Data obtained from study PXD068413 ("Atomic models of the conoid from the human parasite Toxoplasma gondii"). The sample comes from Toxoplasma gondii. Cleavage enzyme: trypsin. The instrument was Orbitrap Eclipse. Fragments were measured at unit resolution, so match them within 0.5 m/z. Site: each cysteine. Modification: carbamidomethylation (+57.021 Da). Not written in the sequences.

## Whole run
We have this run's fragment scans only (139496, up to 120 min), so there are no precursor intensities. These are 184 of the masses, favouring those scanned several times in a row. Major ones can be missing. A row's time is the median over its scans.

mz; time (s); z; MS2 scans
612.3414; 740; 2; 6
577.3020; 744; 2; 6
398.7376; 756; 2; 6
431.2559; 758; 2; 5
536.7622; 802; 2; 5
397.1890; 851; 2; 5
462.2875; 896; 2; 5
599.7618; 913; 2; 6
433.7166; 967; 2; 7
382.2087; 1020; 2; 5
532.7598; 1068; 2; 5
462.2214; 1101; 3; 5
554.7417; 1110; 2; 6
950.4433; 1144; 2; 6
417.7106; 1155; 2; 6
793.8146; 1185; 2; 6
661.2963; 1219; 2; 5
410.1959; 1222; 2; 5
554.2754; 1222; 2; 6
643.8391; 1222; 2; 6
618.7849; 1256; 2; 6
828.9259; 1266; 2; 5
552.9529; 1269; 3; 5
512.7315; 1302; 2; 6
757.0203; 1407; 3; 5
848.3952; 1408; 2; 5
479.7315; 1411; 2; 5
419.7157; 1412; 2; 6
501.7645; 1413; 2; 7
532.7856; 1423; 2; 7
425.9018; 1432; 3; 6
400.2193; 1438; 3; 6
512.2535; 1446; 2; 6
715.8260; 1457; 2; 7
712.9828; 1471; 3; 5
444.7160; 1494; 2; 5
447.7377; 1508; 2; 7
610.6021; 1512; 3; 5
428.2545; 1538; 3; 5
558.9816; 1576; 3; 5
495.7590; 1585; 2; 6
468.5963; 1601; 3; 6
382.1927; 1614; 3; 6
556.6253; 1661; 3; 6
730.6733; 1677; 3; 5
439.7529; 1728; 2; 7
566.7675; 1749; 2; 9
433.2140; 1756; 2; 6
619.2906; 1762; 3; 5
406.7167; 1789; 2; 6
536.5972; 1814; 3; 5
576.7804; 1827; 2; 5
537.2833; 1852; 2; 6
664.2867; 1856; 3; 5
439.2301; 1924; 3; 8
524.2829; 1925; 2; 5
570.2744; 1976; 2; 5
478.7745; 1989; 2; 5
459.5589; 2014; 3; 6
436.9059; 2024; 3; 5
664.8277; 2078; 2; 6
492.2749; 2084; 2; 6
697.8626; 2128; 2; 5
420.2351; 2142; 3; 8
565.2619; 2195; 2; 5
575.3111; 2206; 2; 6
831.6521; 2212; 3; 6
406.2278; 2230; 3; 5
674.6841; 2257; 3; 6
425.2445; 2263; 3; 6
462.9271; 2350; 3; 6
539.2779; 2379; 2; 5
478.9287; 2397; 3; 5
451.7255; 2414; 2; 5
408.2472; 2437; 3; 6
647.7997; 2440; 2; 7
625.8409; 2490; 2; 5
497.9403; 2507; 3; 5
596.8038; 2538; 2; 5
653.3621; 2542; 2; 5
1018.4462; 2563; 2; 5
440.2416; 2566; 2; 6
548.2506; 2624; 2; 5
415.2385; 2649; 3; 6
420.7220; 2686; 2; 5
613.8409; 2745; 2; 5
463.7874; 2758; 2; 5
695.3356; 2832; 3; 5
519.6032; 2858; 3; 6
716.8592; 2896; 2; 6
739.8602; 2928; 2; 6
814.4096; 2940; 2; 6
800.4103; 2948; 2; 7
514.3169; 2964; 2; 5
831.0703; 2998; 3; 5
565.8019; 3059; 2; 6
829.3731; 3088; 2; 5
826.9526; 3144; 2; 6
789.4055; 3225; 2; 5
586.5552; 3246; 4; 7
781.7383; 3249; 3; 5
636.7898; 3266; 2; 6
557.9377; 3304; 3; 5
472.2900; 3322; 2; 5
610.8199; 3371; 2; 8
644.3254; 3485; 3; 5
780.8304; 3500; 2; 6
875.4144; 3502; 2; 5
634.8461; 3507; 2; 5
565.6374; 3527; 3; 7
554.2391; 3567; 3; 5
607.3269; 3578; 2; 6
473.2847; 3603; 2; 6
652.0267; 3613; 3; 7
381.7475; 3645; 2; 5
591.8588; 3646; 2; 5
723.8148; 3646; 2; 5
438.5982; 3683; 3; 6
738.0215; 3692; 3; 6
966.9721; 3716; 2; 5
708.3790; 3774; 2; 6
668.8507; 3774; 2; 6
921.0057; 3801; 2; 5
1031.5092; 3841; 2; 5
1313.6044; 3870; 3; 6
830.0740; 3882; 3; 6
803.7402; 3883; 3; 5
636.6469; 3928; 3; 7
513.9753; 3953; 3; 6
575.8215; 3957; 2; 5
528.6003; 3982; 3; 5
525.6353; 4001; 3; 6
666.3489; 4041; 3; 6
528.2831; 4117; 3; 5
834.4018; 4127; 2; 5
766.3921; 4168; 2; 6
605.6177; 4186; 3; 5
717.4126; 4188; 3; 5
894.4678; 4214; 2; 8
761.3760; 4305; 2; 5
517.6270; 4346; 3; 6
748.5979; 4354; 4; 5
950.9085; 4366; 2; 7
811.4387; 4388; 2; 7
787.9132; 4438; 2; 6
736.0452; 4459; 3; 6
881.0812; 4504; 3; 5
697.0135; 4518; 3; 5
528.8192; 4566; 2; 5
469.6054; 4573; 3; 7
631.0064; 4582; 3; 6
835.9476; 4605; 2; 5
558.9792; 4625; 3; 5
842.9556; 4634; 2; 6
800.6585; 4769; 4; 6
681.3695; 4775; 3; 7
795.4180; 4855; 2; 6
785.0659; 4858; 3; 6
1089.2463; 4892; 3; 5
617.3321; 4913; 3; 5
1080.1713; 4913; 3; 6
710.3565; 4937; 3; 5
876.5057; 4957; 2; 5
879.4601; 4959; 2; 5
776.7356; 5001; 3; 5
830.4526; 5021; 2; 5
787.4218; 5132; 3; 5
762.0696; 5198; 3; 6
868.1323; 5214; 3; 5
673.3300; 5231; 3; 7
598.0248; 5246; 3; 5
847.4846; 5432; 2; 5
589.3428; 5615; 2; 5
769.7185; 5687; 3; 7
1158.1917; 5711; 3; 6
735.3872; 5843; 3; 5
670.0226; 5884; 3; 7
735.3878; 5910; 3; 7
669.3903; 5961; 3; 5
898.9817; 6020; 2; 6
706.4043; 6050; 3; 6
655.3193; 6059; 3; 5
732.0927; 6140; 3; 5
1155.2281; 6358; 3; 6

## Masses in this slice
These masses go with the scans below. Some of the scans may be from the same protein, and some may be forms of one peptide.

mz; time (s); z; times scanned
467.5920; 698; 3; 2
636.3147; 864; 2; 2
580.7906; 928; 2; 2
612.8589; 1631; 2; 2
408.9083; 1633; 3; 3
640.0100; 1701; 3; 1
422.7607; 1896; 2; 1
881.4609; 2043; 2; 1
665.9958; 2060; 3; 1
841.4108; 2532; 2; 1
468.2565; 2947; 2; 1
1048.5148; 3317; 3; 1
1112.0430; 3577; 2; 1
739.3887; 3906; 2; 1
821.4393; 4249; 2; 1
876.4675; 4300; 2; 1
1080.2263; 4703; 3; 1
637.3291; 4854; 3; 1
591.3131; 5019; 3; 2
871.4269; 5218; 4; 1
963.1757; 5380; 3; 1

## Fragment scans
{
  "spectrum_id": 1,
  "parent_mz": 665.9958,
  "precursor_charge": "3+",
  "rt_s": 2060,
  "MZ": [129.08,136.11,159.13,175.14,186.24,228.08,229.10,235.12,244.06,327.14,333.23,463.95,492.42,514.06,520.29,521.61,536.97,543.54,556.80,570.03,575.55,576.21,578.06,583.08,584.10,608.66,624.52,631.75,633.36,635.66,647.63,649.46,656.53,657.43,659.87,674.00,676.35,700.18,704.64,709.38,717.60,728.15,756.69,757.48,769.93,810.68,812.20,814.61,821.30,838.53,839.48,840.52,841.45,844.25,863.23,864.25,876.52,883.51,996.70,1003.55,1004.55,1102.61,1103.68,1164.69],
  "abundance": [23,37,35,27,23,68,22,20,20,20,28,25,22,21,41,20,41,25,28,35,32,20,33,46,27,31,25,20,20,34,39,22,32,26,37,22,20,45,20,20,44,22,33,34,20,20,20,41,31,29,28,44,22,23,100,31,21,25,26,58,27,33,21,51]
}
Top candidate: GAVQEISM[Oxidation]PALSSTM[Oxidation]KEGK (prob. 99%)
From: Dihydrolipoamide acetyltransferase component of pyruvate dehydrogenase complex (PDHE2, S8GMY7)
Interpreted peaks: 129.08 b2, 186.24 y2-H2O, 228.08 b3, 333.23 y3, 583.08 y11++, 608.66 y5, 635.66 b13-H2O++, 656.53 y12++, 700.18 y13++, 709.38 y6, 756.69 y14++, 812.20 y15-H2O++, 821.30 y15++, 883.51 y8, 996.70 y9, 1164.69 y11

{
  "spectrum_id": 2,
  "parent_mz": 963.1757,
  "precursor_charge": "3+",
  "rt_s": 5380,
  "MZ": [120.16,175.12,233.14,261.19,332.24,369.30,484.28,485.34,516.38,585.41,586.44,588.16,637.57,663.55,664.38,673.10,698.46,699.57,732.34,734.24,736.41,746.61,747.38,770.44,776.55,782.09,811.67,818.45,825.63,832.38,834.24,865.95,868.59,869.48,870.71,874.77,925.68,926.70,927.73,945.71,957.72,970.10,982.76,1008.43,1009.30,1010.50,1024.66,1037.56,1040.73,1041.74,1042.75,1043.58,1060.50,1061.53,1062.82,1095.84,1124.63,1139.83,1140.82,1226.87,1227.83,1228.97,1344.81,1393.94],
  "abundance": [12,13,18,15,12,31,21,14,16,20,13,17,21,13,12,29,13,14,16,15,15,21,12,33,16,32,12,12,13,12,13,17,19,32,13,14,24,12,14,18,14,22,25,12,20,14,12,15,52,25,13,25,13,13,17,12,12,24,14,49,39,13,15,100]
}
Top candidate: DGGQIQHPGAVNVAM[Oxidation]AVSVDGGLLTPVLR (prob. 99%)
From: Dihydrolipoamide acetyltransferase component of pyruvate dehydrogenase complex (PDHE2, S8GMY7)
Interpreted peaks: 175.12 y1, 484.28 y4, 585.41 y5, 588.16 b12++, 637.57 b13++, 663.55 y13++, 673.10 b14++, 698.46 y6, 736.41 b7, 746.61 b15++, 782.09 b16++, 811.67 y7, 868.59 y8, 925.68 y9, 926.70 y9 isotope, 1040.73 y10, 1041.74 y10 isotope, 1043.58 b11-NH3, 1060.50 b11, 1095.84 b23++, 1139.83 y11, 1140.82 y11 isotope, 1226.87 y12, 1227.83 y12 isotope, 1344.81 b14

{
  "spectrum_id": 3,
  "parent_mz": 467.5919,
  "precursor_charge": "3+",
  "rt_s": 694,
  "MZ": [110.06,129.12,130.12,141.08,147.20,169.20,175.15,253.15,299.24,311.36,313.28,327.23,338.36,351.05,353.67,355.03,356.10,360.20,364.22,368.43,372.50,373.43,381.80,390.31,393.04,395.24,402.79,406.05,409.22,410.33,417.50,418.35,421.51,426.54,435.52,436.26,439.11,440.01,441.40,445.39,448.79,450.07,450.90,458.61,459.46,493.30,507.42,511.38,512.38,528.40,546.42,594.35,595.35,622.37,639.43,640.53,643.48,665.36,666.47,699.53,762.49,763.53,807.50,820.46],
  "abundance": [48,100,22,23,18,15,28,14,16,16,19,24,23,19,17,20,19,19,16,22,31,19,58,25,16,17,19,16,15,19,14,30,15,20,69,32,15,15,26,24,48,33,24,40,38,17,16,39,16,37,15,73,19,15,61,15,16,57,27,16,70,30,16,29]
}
Top candidate: RAVPSKPASASSSR (prob. 99%)
From: Transmembrane protein (TGRH88_070970, A0A7J6K2Q5)
Interpreted peaks: 129.12 a1, 175.15 y1, 299.24 a3, 327.23 b3, 381.80 y8++, 436.26 y4, 493.30 b5-H2O, 507.42 y5, 511.38 b5, 512.38 b5 isotope, 594.35 y6, 595.35 y6 isotope, 622.37 b6-NH3, 639.43 b6, 640.53 b6 isotope, 665.36 y7, 666.47 y7 isotope, 762.49 y8, 763.53 y8 isotope, 807.50 b8

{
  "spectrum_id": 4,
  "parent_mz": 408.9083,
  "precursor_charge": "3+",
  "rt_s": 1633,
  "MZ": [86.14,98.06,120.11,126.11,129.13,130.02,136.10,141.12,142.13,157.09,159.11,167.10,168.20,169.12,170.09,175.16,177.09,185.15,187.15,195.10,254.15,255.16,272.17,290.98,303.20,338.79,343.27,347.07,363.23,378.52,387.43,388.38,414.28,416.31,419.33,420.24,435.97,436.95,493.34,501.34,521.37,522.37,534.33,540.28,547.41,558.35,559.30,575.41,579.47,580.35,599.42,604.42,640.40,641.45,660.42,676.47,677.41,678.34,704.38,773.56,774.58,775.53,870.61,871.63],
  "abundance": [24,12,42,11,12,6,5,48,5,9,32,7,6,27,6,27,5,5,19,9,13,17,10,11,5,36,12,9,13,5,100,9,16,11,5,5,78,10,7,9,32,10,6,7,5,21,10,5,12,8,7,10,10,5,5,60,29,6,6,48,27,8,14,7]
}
Top candidate: VSPAPPPYLKR (prob. 99%)
From: Dihydrolipoamide acetyltransferase component of pyruvate dehydrogenase complex (PDHE2, S8GMY7)
Interpreted peaks: 86.14 immonium L/I, 136.10 immonium Y, 157.09 y1-H2O, 159.11 a2, 169.12 b2-H2O, 175.16 y1, 187.15 b2, 303.20 y2, 338.79 y5++, 347.07 y9+++, 387.43 y6++, 416.31 y3, 435.97 y7++, 579.47 y4, 676.47 y5, 677.41 y5 isotope, 773.56 y6, 774.58 y6 isotope, 870.61 y7, 871.63 y7 isotope

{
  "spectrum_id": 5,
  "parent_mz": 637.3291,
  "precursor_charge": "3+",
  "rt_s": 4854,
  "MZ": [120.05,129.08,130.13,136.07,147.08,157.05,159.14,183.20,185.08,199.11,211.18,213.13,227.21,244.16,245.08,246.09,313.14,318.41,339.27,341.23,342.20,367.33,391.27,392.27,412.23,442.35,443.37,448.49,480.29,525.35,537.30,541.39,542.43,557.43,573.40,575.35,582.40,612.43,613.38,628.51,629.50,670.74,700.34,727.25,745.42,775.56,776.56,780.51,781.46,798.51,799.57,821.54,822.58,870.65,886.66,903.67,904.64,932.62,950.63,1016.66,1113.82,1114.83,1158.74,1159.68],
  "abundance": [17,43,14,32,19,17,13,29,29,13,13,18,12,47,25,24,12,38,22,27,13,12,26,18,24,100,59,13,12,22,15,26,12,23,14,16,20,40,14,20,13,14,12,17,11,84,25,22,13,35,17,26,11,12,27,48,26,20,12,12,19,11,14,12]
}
Top candidate: GVGTIM[Oxidation]AVGGTESVPFFPK (prob. 99%)
From: Dihydrolipoamide acetyltransferase component of pyruvate dehydrogenase complex (PDHE2, S8GMY7)
Interpreted peaks: 120.05 immonium F, 129.08 a2 or y1-H2O, 147.08 y1, 157.05 b2, 227.21 y2-NH3, 244.16 y2, 318.41 y5++, 391.27 y3, 575.35 b6, 745.42 b8, 798.51 y15++, 821.54 y7, 822.58 y7 isotope, 950.63 y8

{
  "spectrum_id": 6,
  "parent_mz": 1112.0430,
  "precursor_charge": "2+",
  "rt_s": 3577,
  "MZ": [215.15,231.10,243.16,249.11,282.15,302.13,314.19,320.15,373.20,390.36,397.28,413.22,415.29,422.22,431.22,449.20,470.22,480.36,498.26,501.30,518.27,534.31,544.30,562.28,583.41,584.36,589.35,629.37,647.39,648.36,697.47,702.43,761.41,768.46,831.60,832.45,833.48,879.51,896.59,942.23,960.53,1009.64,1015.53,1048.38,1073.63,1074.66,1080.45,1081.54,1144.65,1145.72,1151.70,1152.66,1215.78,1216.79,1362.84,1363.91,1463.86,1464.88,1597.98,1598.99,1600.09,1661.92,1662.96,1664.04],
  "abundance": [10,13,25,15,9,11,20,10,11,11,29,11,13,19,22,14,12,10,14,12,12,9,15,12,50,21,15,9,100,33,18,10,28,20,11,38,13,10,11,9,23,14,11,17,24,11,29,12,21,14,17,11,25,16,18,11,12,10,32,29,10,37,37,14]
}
Top candidate: IEATM[Oxidation]PTTFAALQANPQM[Oxidation]QK (prob. 99%)
From: Dihydrolipoamide acetyltransferase component of pyruvate dehydrogenase complex (PDHE2, S8GMY7)
Interpreted peaks: 215.15 a2, 243.16 b2, 314.19 b3, 397.28 b4-H2O, 415.29 b4, 422.22 y3, 534.31 a5, 544.30 b5-H2O, 562.28 b5, 629.37 y5-H2O, 647.39 y5, 648.36 y5 isotope, 761.41 y6, 831.60 y15++, 832.45 y7, 960.53 y8, 1073.63 y9, 1074.66 y9 isotope, 1144.65 y10, 1145.72 y10 isotope, 1215.78 y11, 1216.79 y11 isotope, 1362.84 y12, 1363.91 y12 isotope, 1463.86 y13, 1464.88 y13 isotope, 1661.92 y15, 1662.96 y15 isotope

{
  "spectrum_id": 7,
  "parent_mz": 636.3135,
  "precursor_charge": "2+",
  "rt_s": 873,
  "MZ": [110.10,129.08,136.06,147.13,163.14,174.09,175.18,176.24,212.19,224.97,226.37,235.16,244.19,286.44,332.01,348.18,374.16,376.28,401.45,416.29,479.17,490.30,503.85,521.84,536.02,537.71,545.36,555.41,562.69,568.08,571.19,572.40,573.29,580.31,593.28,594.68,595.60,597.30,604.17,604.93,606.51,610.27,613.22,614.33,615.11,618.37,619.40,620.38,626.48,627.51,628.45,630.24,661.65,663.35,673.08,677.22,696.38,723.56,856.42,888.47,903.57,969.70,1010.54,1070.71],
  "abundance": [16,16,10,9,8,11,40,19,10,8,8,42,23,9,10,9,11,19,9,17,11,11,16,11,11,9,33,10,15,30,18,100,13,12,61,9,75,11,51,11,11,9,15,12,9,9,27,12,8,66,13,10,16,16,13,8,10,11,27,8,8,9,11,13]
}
Top candidate: HPIM[Oxidation]NAAYNPK (prob. 70%)
From: Dihydrolipoamide acetyltransferase component of pyruvate dehydrogenase complex (PDHE2, S8GMY7), if the peptide is right
Interpreted peaks: 129.08 y1-H2O, 136.06 immonium Y, 147.13 y1, 235.16 b2, 244.19 y2, 348.18 b3, 568.08 y10++, 627.51 parent-H2O++, 663.35 y6, 1010.54 b9-H2O

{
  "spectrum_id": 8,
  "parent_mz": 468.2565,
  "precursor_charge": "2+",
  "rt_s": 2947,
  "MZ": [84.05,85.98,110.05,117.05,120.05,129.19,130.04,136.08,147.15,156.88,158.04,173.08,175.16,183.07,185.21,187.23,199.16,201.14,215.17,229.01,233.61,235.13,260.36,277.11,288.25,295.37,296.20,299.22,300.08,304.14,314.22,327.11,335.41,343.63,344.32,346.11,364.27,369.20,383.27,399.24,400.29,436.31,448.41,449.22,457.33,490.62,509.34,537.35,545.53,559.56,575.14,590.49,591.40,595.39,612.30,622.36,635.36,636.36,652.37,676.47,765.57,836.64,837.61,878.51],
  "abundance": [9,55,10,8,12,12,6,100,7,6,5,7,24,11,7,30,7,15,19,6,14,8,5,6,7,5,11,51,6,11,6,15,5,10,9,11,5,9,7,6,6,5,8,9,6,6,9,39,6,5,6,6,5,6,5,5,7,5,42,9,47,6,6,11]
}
Top candidate: unidentified

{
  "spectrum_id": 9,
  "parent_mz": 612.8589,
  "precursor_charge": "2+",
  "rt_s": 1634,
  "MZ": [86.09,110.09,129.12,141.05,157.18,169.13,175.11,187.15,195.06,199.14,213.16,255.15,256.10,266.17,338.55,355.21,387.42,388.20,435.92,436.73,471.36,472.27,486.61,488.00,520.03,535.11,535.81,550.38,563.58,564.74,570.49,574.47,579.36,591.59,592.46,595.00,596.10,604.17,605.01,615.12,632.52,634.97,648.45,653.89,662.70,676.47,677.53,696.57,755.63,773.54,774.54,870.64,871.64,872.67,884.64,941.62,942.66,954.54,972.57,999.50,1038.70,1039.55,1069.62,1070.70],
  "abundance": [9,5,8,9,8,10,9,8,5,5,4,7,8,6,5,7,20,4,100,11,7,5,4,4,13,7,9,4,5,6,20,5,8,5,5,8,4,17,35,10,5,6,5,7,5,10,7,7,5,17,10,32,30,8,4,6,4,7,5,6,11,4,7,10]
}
Same neutral mass as scan 4, at another charge and at about the same time. Recurring here: scan 4's b2, y1, y4, y5, y6, y6++, y7 and y7++.
Top candidate: VSPAPPPYLKR (prob. 99%)
From: Dihydrolipoamide acetyltransferase component of pyruvate dehydrogenase complex (PDHE2, S8GMY7)
Interpreted peaks: 86.09 immonium L/I, 157.18 y1-H2O, 169.13 b2-H2O, 175.11 y1, 187.15 b2, 256.10 a3, 266.17 b3-H2O, 355.21 b4, 387.42 y6++, 435.92 y7++, 471.36 y8++, 520.03 y9++, 579.36 y4, 604.17 parent-H2O++, 676.47 y5, 773.54 y6, 774.54 y6 isotope, 870.64 y7, 941.62 y8, 942.66 y8 isotope, 1038.70 y9, 1039.55 y9 isotope

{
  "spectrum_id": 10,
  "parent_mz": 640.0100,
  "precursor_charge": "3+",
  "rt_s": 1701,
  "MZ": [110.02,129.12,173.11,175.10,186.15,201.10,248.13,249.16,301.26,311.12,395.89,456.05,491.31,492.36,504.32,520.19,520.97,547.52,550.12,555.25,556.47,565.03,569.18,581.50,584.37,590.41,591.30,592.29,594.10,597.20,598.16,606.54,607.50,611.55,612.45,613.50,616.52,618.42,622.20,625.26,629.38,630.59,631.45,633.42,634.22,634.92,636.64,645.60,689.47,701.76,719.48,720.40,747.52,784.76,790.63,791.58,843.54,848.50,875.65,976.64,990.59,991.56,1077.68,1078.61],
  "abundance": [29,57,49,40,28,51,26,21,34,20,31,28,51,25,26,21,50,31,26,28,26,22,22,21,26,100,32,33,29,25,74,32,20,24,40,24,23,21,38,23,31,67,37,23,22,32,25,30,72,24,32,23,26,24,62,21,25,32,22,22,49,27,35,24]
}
Top candidate: QHLHLPSDEATVVTSKR (prob. 99%)
From: Dihydrolipoamide acetyltransferase component of pyruvate dehydrogenase complex (PDHE2, S8GMY7)
Interpreted peaks: 110.02 immonium H, 175.10 y1, 248.13 b2-H2O, 395.89 y7++, 491.31 y4, 565.03 b10++, 590.41 y5, 591.30 y5 isotope, 629.38 b5, 645.60 y12++, 689.47 y6, 790.63 y7, 791.58 y7 isotope, 843.54 y8-H2O, 990.59 y9, 991.56 y9 isotope

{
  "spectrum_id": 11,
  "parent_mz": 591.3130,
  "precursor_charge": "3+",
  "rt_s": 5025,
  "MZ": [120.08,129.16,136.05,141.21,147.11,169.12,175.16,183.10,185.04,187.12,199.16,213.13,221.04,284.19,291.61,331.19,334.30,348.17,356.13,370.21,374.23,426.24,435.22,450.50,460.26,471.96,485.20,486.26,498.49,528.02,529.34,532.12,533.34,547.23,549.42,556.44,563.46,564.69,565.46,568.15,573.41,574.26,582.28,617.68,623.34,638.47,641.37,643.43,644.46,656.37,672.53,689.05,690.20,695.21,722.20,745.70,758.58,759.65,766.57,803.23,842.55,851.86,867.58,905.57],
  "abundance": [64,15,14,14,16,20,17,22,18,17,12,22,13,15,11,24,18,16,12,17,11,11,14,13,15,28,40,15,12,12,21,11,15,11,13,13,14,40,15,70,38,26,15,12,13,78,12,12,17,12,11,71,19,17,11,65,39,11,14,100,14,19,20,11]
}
Top candidate: DPSGQPLATFNAIELAK (prob. 99%)
From: Dihydrolipoamide acetyltransferase component of pyruvate dehydrogenase complex (PDHE2, S8GMY7)
Interpreted peaks: 120.08 immonium F, 129.16 y1-H2O, 147.11 y1, 213.13 b2, 331.19 y3, 460.26 y4, 485.20 b5, 486.26 b5 isotope, 564.69 b11++, 573.41 y5, 582.28 b6, 644.46 y6, 758.58 y7, 759.65 y7 isotope, 905.57 y8

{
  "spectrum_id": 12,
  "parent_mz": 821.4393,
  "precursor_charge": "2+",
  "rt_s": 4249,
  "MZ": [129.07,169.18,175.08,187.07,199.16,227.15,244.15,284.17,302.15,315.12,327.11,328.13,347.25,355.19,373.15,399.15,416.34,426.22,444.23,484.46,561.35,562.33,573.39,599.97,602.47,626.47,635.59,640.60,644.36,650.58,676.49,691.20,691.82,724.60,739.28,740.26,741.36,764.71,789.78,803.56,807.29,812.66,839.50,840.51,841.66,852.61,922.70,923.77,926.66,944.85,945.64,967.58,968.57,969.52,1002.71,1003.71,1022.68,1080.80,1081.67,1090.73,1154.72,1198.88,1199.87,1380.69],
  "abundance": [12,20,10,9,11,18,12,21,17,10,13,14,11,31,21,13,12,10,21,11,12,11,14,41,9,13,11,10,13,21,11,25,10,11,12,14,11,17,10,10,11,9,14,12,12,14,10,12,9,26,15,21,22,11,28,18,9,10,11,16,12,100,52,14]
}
Top candidate: EGDAAPVGTTVALLAEK (prob. 99%)
From: Dihydrolipoamide acetyltransferase component of pyruvate dehydrogenase complex (PDHE2, S8GMY7)
Interpreted peaks: 129.07 y1-H2O, 169.18 b2-H2O, 187.07 b2, 284.17 b3-H2O, 302.15 b3, 347.25 y3, 355.19 b4-H2O, 373.15 b4, 426.22 b5-H2O, 444.23 b5, 573.39 y5, 599.97 y12++, 626.47 y6-H2O or y13-H2O++, 635.59 y13++, 644.36 y6, 812.66 parent-H2O++, 945.64 y9, 1002.71 y10, 1003.71 y10 isotope, 1198.88 y12, 1199.87 y12 isotope

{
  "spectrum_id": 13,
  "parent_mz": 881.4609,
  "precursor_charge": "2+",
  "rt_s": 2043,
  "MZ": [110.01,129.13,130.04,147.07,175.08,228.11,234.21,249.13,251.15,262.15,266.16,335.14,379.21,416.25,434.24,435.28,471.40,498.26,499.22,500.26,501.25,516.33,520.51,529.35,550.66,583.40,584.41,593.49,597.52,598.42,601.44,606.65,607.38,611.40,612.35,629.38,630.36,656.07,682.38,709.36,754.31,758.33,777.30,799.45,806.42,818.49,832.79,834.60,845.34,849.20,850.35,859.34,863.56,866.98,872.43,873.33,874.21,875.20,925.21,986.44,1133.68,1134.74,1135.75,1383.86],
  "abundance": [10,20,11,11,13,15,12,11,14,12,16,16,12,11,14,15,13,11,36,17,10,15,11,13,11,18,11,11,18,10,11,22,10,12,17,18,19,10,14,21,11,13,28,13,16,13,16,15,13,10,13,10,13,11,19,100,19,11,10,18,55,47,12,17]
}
Compared with scan 10, this peptide measures about 156.10 Da lighter. The peaks in common include scan 10's b5. Moved by the same mass: that scan's y4 to 335.14 (y3 here), y5 to 434.24 (y4 here), y9 to 834.60 (y8 here).
Top candidate: QHLHLPSDEATVVTSK (prob. 99%)
From: Dihydrolipoamide acetyltransferase component of pyruvate dehydrogenase complex (PDHE2, S8GMY7)
Interpreted peaks: 110.01 immonium H, 129.13 y1-H2O, 147.07 y1, 234.21 y2, 249.13 b2-NH3, 266.16 b2, 335.14 y3, 379.21 b3, 416.25 y4-H2O, 434.24 y4, 498.26 b4-H2O, 499.22 b4-NH3, 516.33 b4, 601.44 a5, 611.40 b5-H2O, 612.35 b5-NH3, 629.38 b5, 709.36 b6-NH3, 834.60 y8, 872.43 parent-H2O++, 873.33 parent-NH3++, 1133.68 y11, 1134.74 y11 isotope, 1383.86 y13

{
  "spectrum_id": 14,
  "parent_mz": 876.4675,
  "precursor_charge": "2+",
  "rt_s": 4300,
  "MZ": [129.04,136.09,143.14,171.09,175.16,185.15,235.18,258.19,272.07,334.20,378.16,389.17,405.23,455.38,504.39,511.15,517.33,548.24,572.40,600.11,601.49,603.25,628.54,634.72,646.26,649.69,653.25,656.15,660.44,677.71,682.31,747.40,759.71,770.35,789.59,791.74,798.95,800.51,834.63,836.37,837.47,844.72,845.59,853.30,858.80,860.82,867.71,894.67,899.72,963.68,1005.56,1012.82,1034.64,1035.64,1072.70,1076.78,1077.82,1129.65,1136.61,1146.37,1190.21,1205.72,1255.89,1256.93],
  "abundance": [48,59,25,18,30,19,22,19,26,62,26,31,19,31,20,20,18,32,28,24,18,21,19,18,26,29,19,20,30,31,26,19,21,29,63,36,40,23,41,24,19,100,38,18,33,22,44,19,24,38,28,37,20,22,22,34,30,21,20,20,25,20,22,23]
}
Top candidate: GIYVDKLEAM[Oxidation]VQELK (prob. 99%)
From: Dihydrolipoamide acetyltransferase component of pyruvate dehydrogenase complex (PDHE2, S8GMY7)
Interpreted peaks: 136.09 immonium Y, 143.14 a2, 171.09 b2, 334.20 b3, 389.17 y3, 405.23 a4, 517.33 y4, 548.24 b5, 603.25 y10++, 660.44 y11++, 789.59 b7, 791.74 y13++, 834.63 y7, 867.71 parent-H2O++, 963.68 y8, 1076.78 y9, 1136.61 b10

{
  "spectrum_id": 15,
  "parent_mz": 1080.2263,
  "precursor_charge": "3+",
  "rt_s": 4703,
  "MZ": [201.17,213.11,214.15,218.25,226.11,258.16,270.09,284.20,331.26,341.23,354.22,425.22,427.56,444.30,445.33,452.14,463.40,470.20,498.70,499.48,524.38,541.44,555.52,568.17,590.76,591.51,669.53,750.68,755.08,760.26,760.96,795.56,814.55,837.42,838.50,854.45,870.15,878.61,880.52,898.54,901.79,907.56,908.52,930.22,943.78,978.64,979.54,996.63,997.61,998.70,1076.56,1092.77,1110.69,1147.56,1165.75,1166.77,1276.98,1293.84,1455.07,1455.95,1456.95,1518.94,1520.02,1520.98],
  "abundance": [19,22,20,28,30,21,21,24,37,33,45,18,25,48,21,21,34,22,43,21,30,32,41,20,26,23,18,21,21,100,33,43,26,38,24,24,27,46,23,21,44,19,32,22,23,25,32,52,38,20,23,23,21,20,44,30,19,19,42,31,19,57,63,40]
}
Top candidate: QIVAEQNAAAIAAEGPDAPQQSTVTM[Oxidation]SVLLAK (prob. 90%)
From: Dihydrolipoamide acetyltransferase component of pyruvate dehydrogenase complex (PDHE2, S8GMY7)
Interpreted peaks: 201.17 y2-NH3, 218.25 y2, 331.26 y3, 341.23 b3, 444.30 y4, 524.38 b5-NH3, 541.44 b5, 555.52 b11++, 669.53 b6, 760.26 y14++, 795.56 y15++, 854.45 b8, 878.61 y8, 901.79 y17++, 907.56 b9-H2O, 908.52 b9-NH3, 930.22 y18++, 978.64 b10-H2O, 979.54 b10-NH3, 996.63 b10, 997.61 b10 isotope, 1165.75 y11, 1166.77 y11 isotope, 1276.98 y26-H2O++, 1293.84 y12, 1455.07 b29++, 1518.94 y14, 1520.02 y14 isotope

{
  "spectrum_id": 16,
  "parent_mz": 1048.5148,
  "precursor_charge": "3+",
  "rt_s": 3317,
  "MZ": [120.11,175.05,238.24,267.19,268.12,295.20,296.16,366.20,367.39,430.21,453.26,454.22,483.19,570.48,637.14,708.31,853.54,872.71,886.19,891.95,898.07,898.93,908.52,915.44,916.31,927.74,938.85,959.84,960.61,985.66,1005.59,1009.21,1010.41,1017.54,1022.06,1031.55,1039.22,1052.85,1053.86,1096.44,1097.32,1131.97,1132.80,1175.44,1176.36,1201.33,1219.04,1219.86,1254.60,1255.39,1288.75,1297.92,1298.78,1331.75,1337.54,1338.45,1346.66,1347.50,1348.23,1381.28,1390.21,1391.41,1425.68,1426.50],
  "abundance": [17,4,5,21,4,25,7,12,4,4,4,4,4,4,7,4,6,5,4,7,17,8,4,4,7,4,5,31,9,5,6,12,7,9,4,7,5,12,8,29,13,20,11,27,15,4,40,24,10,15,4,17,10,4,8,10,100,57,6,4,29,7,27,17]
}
Top candidate: FFASPSASSASSVSSTNAGQRPLSAGSSLQTR (prob. 90%)
From: Dihydrolipoamide acetyltransferase component of pyruvate dehydrogenase complex (PDHE2, S8GMY7)
Interpreted peaks: 120.11 immonium F, 175.05 y1, 267.19 a2, 295.20 b2, 366.20 b3, 453.26 b4, 708.31 b7, 898.07 y28+++, 916.31 y18++, 959.84 y19++, 1005.59 b21-H2O++, 1009.21 y20++, 1052.85 y21++, 1096.44 y22++, 1131.97 y23++, 1175.44 y24++, 1219.04 y25++, 1254.60 y26++ or y12-H2O, 1288.75 y27-H2O++, 1297.92 y27++, 1346.66 y28++, 1425.68 y30++ or b30-H2O++

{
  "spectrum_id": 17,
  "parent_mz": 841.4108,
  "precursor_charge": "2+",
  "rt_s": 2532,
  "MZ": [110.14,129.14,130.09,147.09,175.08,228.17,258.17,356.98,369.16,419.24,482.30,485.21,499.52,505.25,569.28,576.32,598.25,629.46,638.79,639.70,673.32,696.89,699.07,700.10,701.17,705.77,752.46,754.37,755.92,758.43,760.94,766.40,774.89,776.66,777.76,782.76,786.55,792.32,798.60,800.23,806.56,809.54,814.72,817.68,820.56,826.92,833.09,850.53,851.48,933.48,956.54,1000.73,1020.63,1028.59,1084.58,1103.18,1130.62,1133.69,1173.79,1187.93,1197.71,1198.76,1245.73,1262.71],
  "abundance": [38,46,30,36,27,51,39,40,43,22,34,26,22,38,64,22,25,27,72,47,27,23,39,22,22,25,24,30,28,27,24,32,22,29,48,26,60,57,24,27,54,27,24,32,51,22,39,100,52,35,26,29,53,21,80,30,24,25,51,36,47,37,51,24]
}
Relative to scan 1, this peptide measures about 314.16 Da lighter. Shared peaks include scan 1's b2 and b3. Shifted by that mass, divided by the ion's charge: that scan's y8 to 569.28 (y5 here), y11 to 850.53 (y8 here), y12++ to 499.52 (y9++ here).
Top candidate: GAVQEISM[Oxidation]PALSSTM[Oxidation]K (prob. 99%)
From: Dihydrolipoamide acetyltransferase component of pyruvate dehydrogenase complex (PDHE2, S8GMY7)
Interpreted peaks: 129.14 b2, 147.09 y1, 228.17 b3, 482.30 y4, 485.21 b5, 499.52 y9++, 569.28 y5, 598.25 b6, 777.76 y14++, 850.53 y8, 851.48 y8 isotope, 1084.58 y10, 1197.71 y11, 1198.76 y11 isotope

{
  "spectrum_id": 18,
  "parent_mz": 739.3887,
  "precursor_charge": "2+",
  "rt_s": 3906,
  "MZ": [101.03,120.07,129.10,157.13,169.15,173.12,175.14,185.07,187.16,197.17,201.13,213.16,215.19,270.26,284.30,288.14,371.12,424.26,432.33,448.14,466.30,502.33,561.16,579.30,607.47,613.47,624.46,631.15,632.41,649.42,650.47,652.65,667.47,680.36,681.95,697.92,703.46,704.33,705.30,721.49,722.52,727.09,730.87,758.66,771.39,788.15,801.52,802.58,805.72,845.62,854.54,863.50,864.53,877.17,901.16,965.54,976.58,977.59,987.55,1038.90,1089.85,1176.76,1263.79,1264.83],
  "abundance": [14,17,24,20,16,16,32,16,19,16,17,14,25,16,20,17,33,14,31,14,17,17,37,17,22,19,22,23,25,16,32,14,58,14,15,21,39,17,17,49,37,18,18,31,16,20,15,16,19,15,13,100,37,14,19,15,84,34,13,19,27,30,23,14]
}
Top candidate: LTSSLLCAAEGTVR (prob. 99%)
From: Dihydrolipoamide acetyltransferase component of pyruvate dehydrogenase complex (PDHE2, S8GMY7)
Interpreted peaks: 157.13 y1-H2O, 175.14 y1, 187.16 a2, 197.17 b2-H2O, 215.19 b2, 284.30 b3-H2O, 432.33 y4, 502.33 b5, 632.41 y6, 703.46 y7, 704.33 y7 isotope, 863.50 y8, 864.53 y8 isotope, 976.58 y9, 977.59 y9 isotope, 1176.76 y11, 1263.79 y12, 1264.83 y12 isotope

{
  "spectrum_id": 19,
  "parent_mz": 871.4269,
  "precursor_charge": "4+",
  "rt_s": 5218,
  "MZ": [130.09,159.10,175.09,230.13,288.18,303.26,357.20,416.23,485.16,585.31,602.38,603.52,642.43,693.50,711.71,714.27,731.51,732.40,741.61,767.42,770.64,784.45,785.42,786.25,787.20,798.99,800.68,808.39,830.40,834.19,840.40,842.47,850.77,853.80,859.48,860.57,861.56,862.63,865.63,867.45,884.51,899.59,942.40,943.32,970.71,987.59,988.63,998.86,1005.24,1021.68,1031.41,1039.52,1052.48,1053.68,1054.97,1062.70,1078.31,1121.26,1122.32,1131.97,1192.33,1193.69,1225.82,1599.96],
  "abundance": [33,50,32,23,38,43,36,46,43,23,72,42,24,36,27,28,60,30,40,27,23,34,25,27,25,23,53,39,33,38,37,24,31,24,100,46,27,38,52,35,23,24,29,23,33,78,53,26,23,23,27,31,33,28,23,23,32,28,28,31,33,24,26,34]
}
Top candidate: WTSPSVDQDVKDQLPEGLTGNDLQQEWLQR (prob. 99%)
From: Dihydrolipoamide acetyltransferase component of pyruvate dehydrogenase complex (PDHE2, S8GMY7)
Interpreted peaks: 159.10 immonium W, 175.09 y1, 288.18 b2, 303.26 y2, 357.20 b3-H2O, 416.23 y3, 585.31 y4-NH3, 602.38 y4, 731.51 y5, 732.40 y5 isotope, 800.68 b14++, 842.47 y6-NH3, 859.48 y6, 860.57 y6 isotope, 884.51 b8-NH3, 942.40 y16++ or b17++, 987.59 y7, 988.63 y7 isotope, 1192.33 b22++, 1599.96 b14

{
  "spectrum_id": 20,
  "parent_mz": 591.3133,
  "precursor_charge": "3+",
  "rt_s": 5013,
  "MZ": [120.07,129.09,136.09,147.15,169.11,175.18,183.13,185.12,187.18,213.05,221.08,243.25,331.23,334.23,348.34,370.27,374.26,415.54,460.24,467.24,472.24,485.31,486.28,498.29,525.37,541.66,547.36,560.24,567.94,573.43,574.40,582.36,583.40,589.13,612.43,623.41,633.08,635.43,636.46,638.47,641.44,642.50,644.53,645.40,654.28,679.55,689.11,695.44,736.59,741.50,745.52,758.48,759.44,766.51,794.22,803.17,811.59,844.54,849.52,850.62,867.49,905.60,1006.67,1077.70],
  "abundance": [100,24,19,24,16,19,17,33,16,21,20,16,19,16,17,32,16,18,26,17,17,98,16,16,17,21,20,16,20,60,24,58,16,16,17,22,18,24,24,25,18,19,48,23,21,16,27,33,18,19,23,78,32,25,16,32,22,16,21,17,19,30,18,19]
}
Same precursor as scan 11 and at about the same time. The peaks in common include scan 11's b6, y1, y3, y4, y5, y6, y7 and y8.
Top candidate: DPSGQPLATFNAIELAK (prob. 99%)
From: Dihydrolipoamide acetyltransferase component of pyruvate dehydrogenase complex (PDHE2, S8GMY7)
Interpreted peaks: 120.07 immonium F, 147.15 y1, 185.12 a2, 331.23 y3, 460.24 y4, 467.24 b5-H2O, 485.31 b5, 486.28 b5 isotope, 573.43 y5, 574.40 y5 isotope, 582.36 b6, 583.40 b6 isotope, 644.53 y6, 645.40 y6 isotope, 695.44 b7, 741.50 y7-NH3, 758.48 y7, 759.44 y7 isotope, 766.51 b8, 849.52 b9-H2O, 867.49 b9, 905.60 y8, 1006.67 y9, 1077.70 y10

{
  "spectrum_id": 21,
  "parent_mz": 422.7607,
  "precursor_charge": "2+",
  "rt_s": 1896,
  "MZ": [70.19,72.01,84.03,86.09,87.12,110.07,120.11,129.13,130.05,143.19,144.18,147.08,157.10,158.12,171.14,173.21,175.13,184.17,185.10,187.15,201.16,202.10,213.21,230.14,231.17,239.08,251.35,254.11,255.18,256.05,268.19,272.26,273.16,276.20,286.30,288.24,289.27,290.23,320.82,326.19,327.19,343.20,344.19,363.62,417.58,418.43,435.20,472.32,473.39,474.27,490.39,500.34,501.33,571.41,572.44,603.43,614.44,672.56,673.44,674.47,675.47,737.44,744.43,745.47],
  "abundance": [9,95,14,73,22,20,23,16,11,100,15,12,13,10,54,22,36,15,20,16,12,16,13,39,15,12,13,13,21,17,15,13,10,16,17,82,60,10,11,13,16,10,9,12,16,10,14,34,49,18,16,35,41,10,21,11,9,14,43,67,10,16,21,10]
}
Top candidate: AVALTLEK (prob. 75%)
From: Dihydrolipoamide acetyltransferase component of pyruvate dehydrogenase complex (PDHE2, S8GMY7), if the peptide is right
Interpreted peaks: 72.01 immonium V, 86.09 immonium L/I, 129.13 y1-H2O, 143.19 a2, 147.08 y1, 171.14 b2, 276.20 y2, 490.39 y4, 603.43 y5, 674.47 y6, 675.47 y6 isotope

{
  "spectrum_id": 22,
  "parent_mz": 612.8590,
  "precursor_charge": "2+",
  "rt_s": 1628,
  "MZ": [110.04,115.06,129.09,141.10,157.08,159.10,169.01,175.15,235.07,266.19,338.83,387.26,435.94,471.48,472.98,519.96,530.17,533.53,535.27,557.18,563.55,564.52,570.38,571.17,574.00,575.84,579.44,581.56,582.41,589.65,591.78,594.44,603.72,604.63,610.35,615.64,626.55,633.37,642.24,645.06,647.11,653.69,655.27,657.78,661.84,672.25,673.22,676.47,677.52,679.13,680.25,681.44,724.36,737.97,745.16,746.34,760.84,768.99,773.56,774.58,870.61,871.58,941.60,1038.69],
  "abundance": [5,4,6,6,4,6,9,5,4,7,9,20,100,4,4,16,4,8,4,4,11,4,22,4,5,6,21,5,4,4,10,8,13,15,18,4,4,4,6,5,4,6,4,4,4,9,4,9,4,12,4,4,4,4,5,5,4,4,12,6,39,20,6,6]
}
Same precursor as scan 9 and at about the same time. The peaks in common include scan 9's y6, y6++, y7, y7++, y8, y8++, y9 and y9++.
Top candidate: VSPAPPPYLKR (prob. 99%)
From: Dihydrolipoamide acetyltransferase component of pyruvate dehydrogenase complex (PDHE2, S8GMY7)
Interpreted peaks: 157.08 y1-H2O, 159.10 a2, 175.15 y1, 266.19 b3-H2O, 338.83 y5++, 387.26 y6++, 435.94 y7++, 471.48 y8++, 519.96 y9++, 563.55 y10++, 579.44 y4, 603.72 parent-H2O++, 676.47 y5, 677.52 y5 isotope, 773.56 y6, 774.58 y6 isotope, 870.61 y7, 871.58 y7 isotope, 941.60 y8, 1038.69 y9

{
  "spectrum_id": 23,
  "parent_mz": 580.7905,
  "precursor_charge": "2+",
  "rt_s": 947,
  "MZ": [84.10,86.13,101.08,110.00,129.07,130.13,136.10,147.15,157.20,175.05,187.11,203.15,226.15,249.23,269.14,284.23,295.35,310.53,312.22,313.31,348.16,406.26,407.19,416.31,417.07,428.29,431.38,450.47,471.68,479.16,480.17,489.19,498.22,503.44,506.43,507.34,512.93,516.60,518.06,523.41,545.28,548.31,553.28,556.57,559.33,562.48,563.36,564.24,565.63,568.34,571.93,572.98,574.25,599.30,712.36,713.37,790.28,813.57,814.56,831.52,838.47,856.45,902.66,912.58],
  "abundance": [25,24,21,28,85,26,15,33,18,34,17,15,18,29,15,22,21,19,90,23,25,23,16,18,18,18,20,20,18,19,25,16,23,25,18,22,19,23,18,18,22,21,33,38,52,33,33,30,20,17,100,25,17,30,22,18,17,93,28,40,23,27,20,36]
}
Top candidate: M[Oxidation]TVTITADHR (prob. 99%)
From: Dihydrolipoamide acetyltransferase component of pyruvate dehydrogenase complex (PDHE2, S8GMY7)
Interpreted peaks: 86.13 immonium L/I, 110.00 immonium H, 157.20 y1-H2O, 175.05 y1, 249.23 b2, 312.22 y2, 348.16 b3, 431.38 b4-H2O, 498.22 y4, 507.34 y9++, 562.48 b5, 571.93 parent-H2O++, 599.30 y5, 712.36 y6, 813.57 y7, 814.56 y7 isotope, 831.52 b8-H2O, 912.58 y8

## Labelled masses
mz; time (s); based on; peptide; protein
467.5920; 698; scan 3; RAVPSKPASASSSR; Transmembrane protein (A0A7J6K2Q5)
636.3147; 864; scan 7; HPIM[Oxidation]NAAYNPK (uncertain); PDHE2, if the peptide is right
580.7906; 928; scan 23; M[Oxidation]TVTITADHR; PDHE2
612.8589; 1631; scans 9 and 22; VSPAPPPYLKR; PDHE2
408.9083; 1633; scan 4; VSPAPPPYLKR; PDHE2
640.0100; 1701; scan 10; QHLHLPSDEATVVTSKR; PDHE2
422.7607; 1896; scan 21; AVALTLEK (uncertain); PDHE2, if the peptide is right
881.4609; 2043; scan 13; QHLHLPSDEATVVTSK; PDHE2
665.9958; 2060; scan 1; GAVQEISM[Oxidation]PALSSTM[Oxidation]KEGK; PDHE2
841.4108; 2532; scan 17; GAVQEISM[Oxidation]PALSSTM[Oxidation]K; PDHE2
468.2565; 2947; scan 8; unassigned; -
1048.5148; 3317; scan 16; FFASPSASSASSVSSTNAGQRPLSAGSSLQTR; PDHE2
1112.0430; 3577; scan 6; IEATM[Oxidation]PTTFAALQANPQM[Oxidation]QK; PDHE2
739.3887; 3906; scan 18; LTSSLLCAAEGTVR; PDHE2
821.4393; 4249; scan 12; EGDAAPVGTTVALLAEK; PDHE2
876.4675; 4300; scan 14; GIYVDKLEAM[Oxidation]VQELK; PDHE2
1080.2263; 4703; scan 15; QIVAEQNAAAIAAEGPDAPQQSTVTM[Oxidation]SVLLAK; PDHE2
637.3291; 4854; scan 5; GVGTIM[Oxidation]AVGGTESVPFFPK; PDHE2
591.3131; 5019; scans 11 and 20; DPSGQPLATFNAIELAK; PDHE2
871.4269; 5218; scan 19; WTSPSVDQDVKDQLPEGLTGNDLQQEWLQR; PDHE2
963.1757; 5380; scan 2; DGGQIQHPGAVNVAM[Oxidation]AVSVDGGLLTPVLR; PDHE2

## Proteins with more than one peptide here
- Scans 1, 2, 4, 5, 6, 9, 10, 11, 12, 13, 14, 15, 16, 17, 18, 19, 20, 22 and 23: 16 peptides of Dihydrolipoamide acetyltransferase component of pyruvate dehydrogenase complex (PDHE2, S8GMY7). These scans cover residues 68-99, 107-120, 132-150, 195-211, 500-549, 567-577, 607-623, 648-664, 708-754, 774-802, 858-876 and 893-902 of its 929 residues. Scans 7 and 21 may belong here too.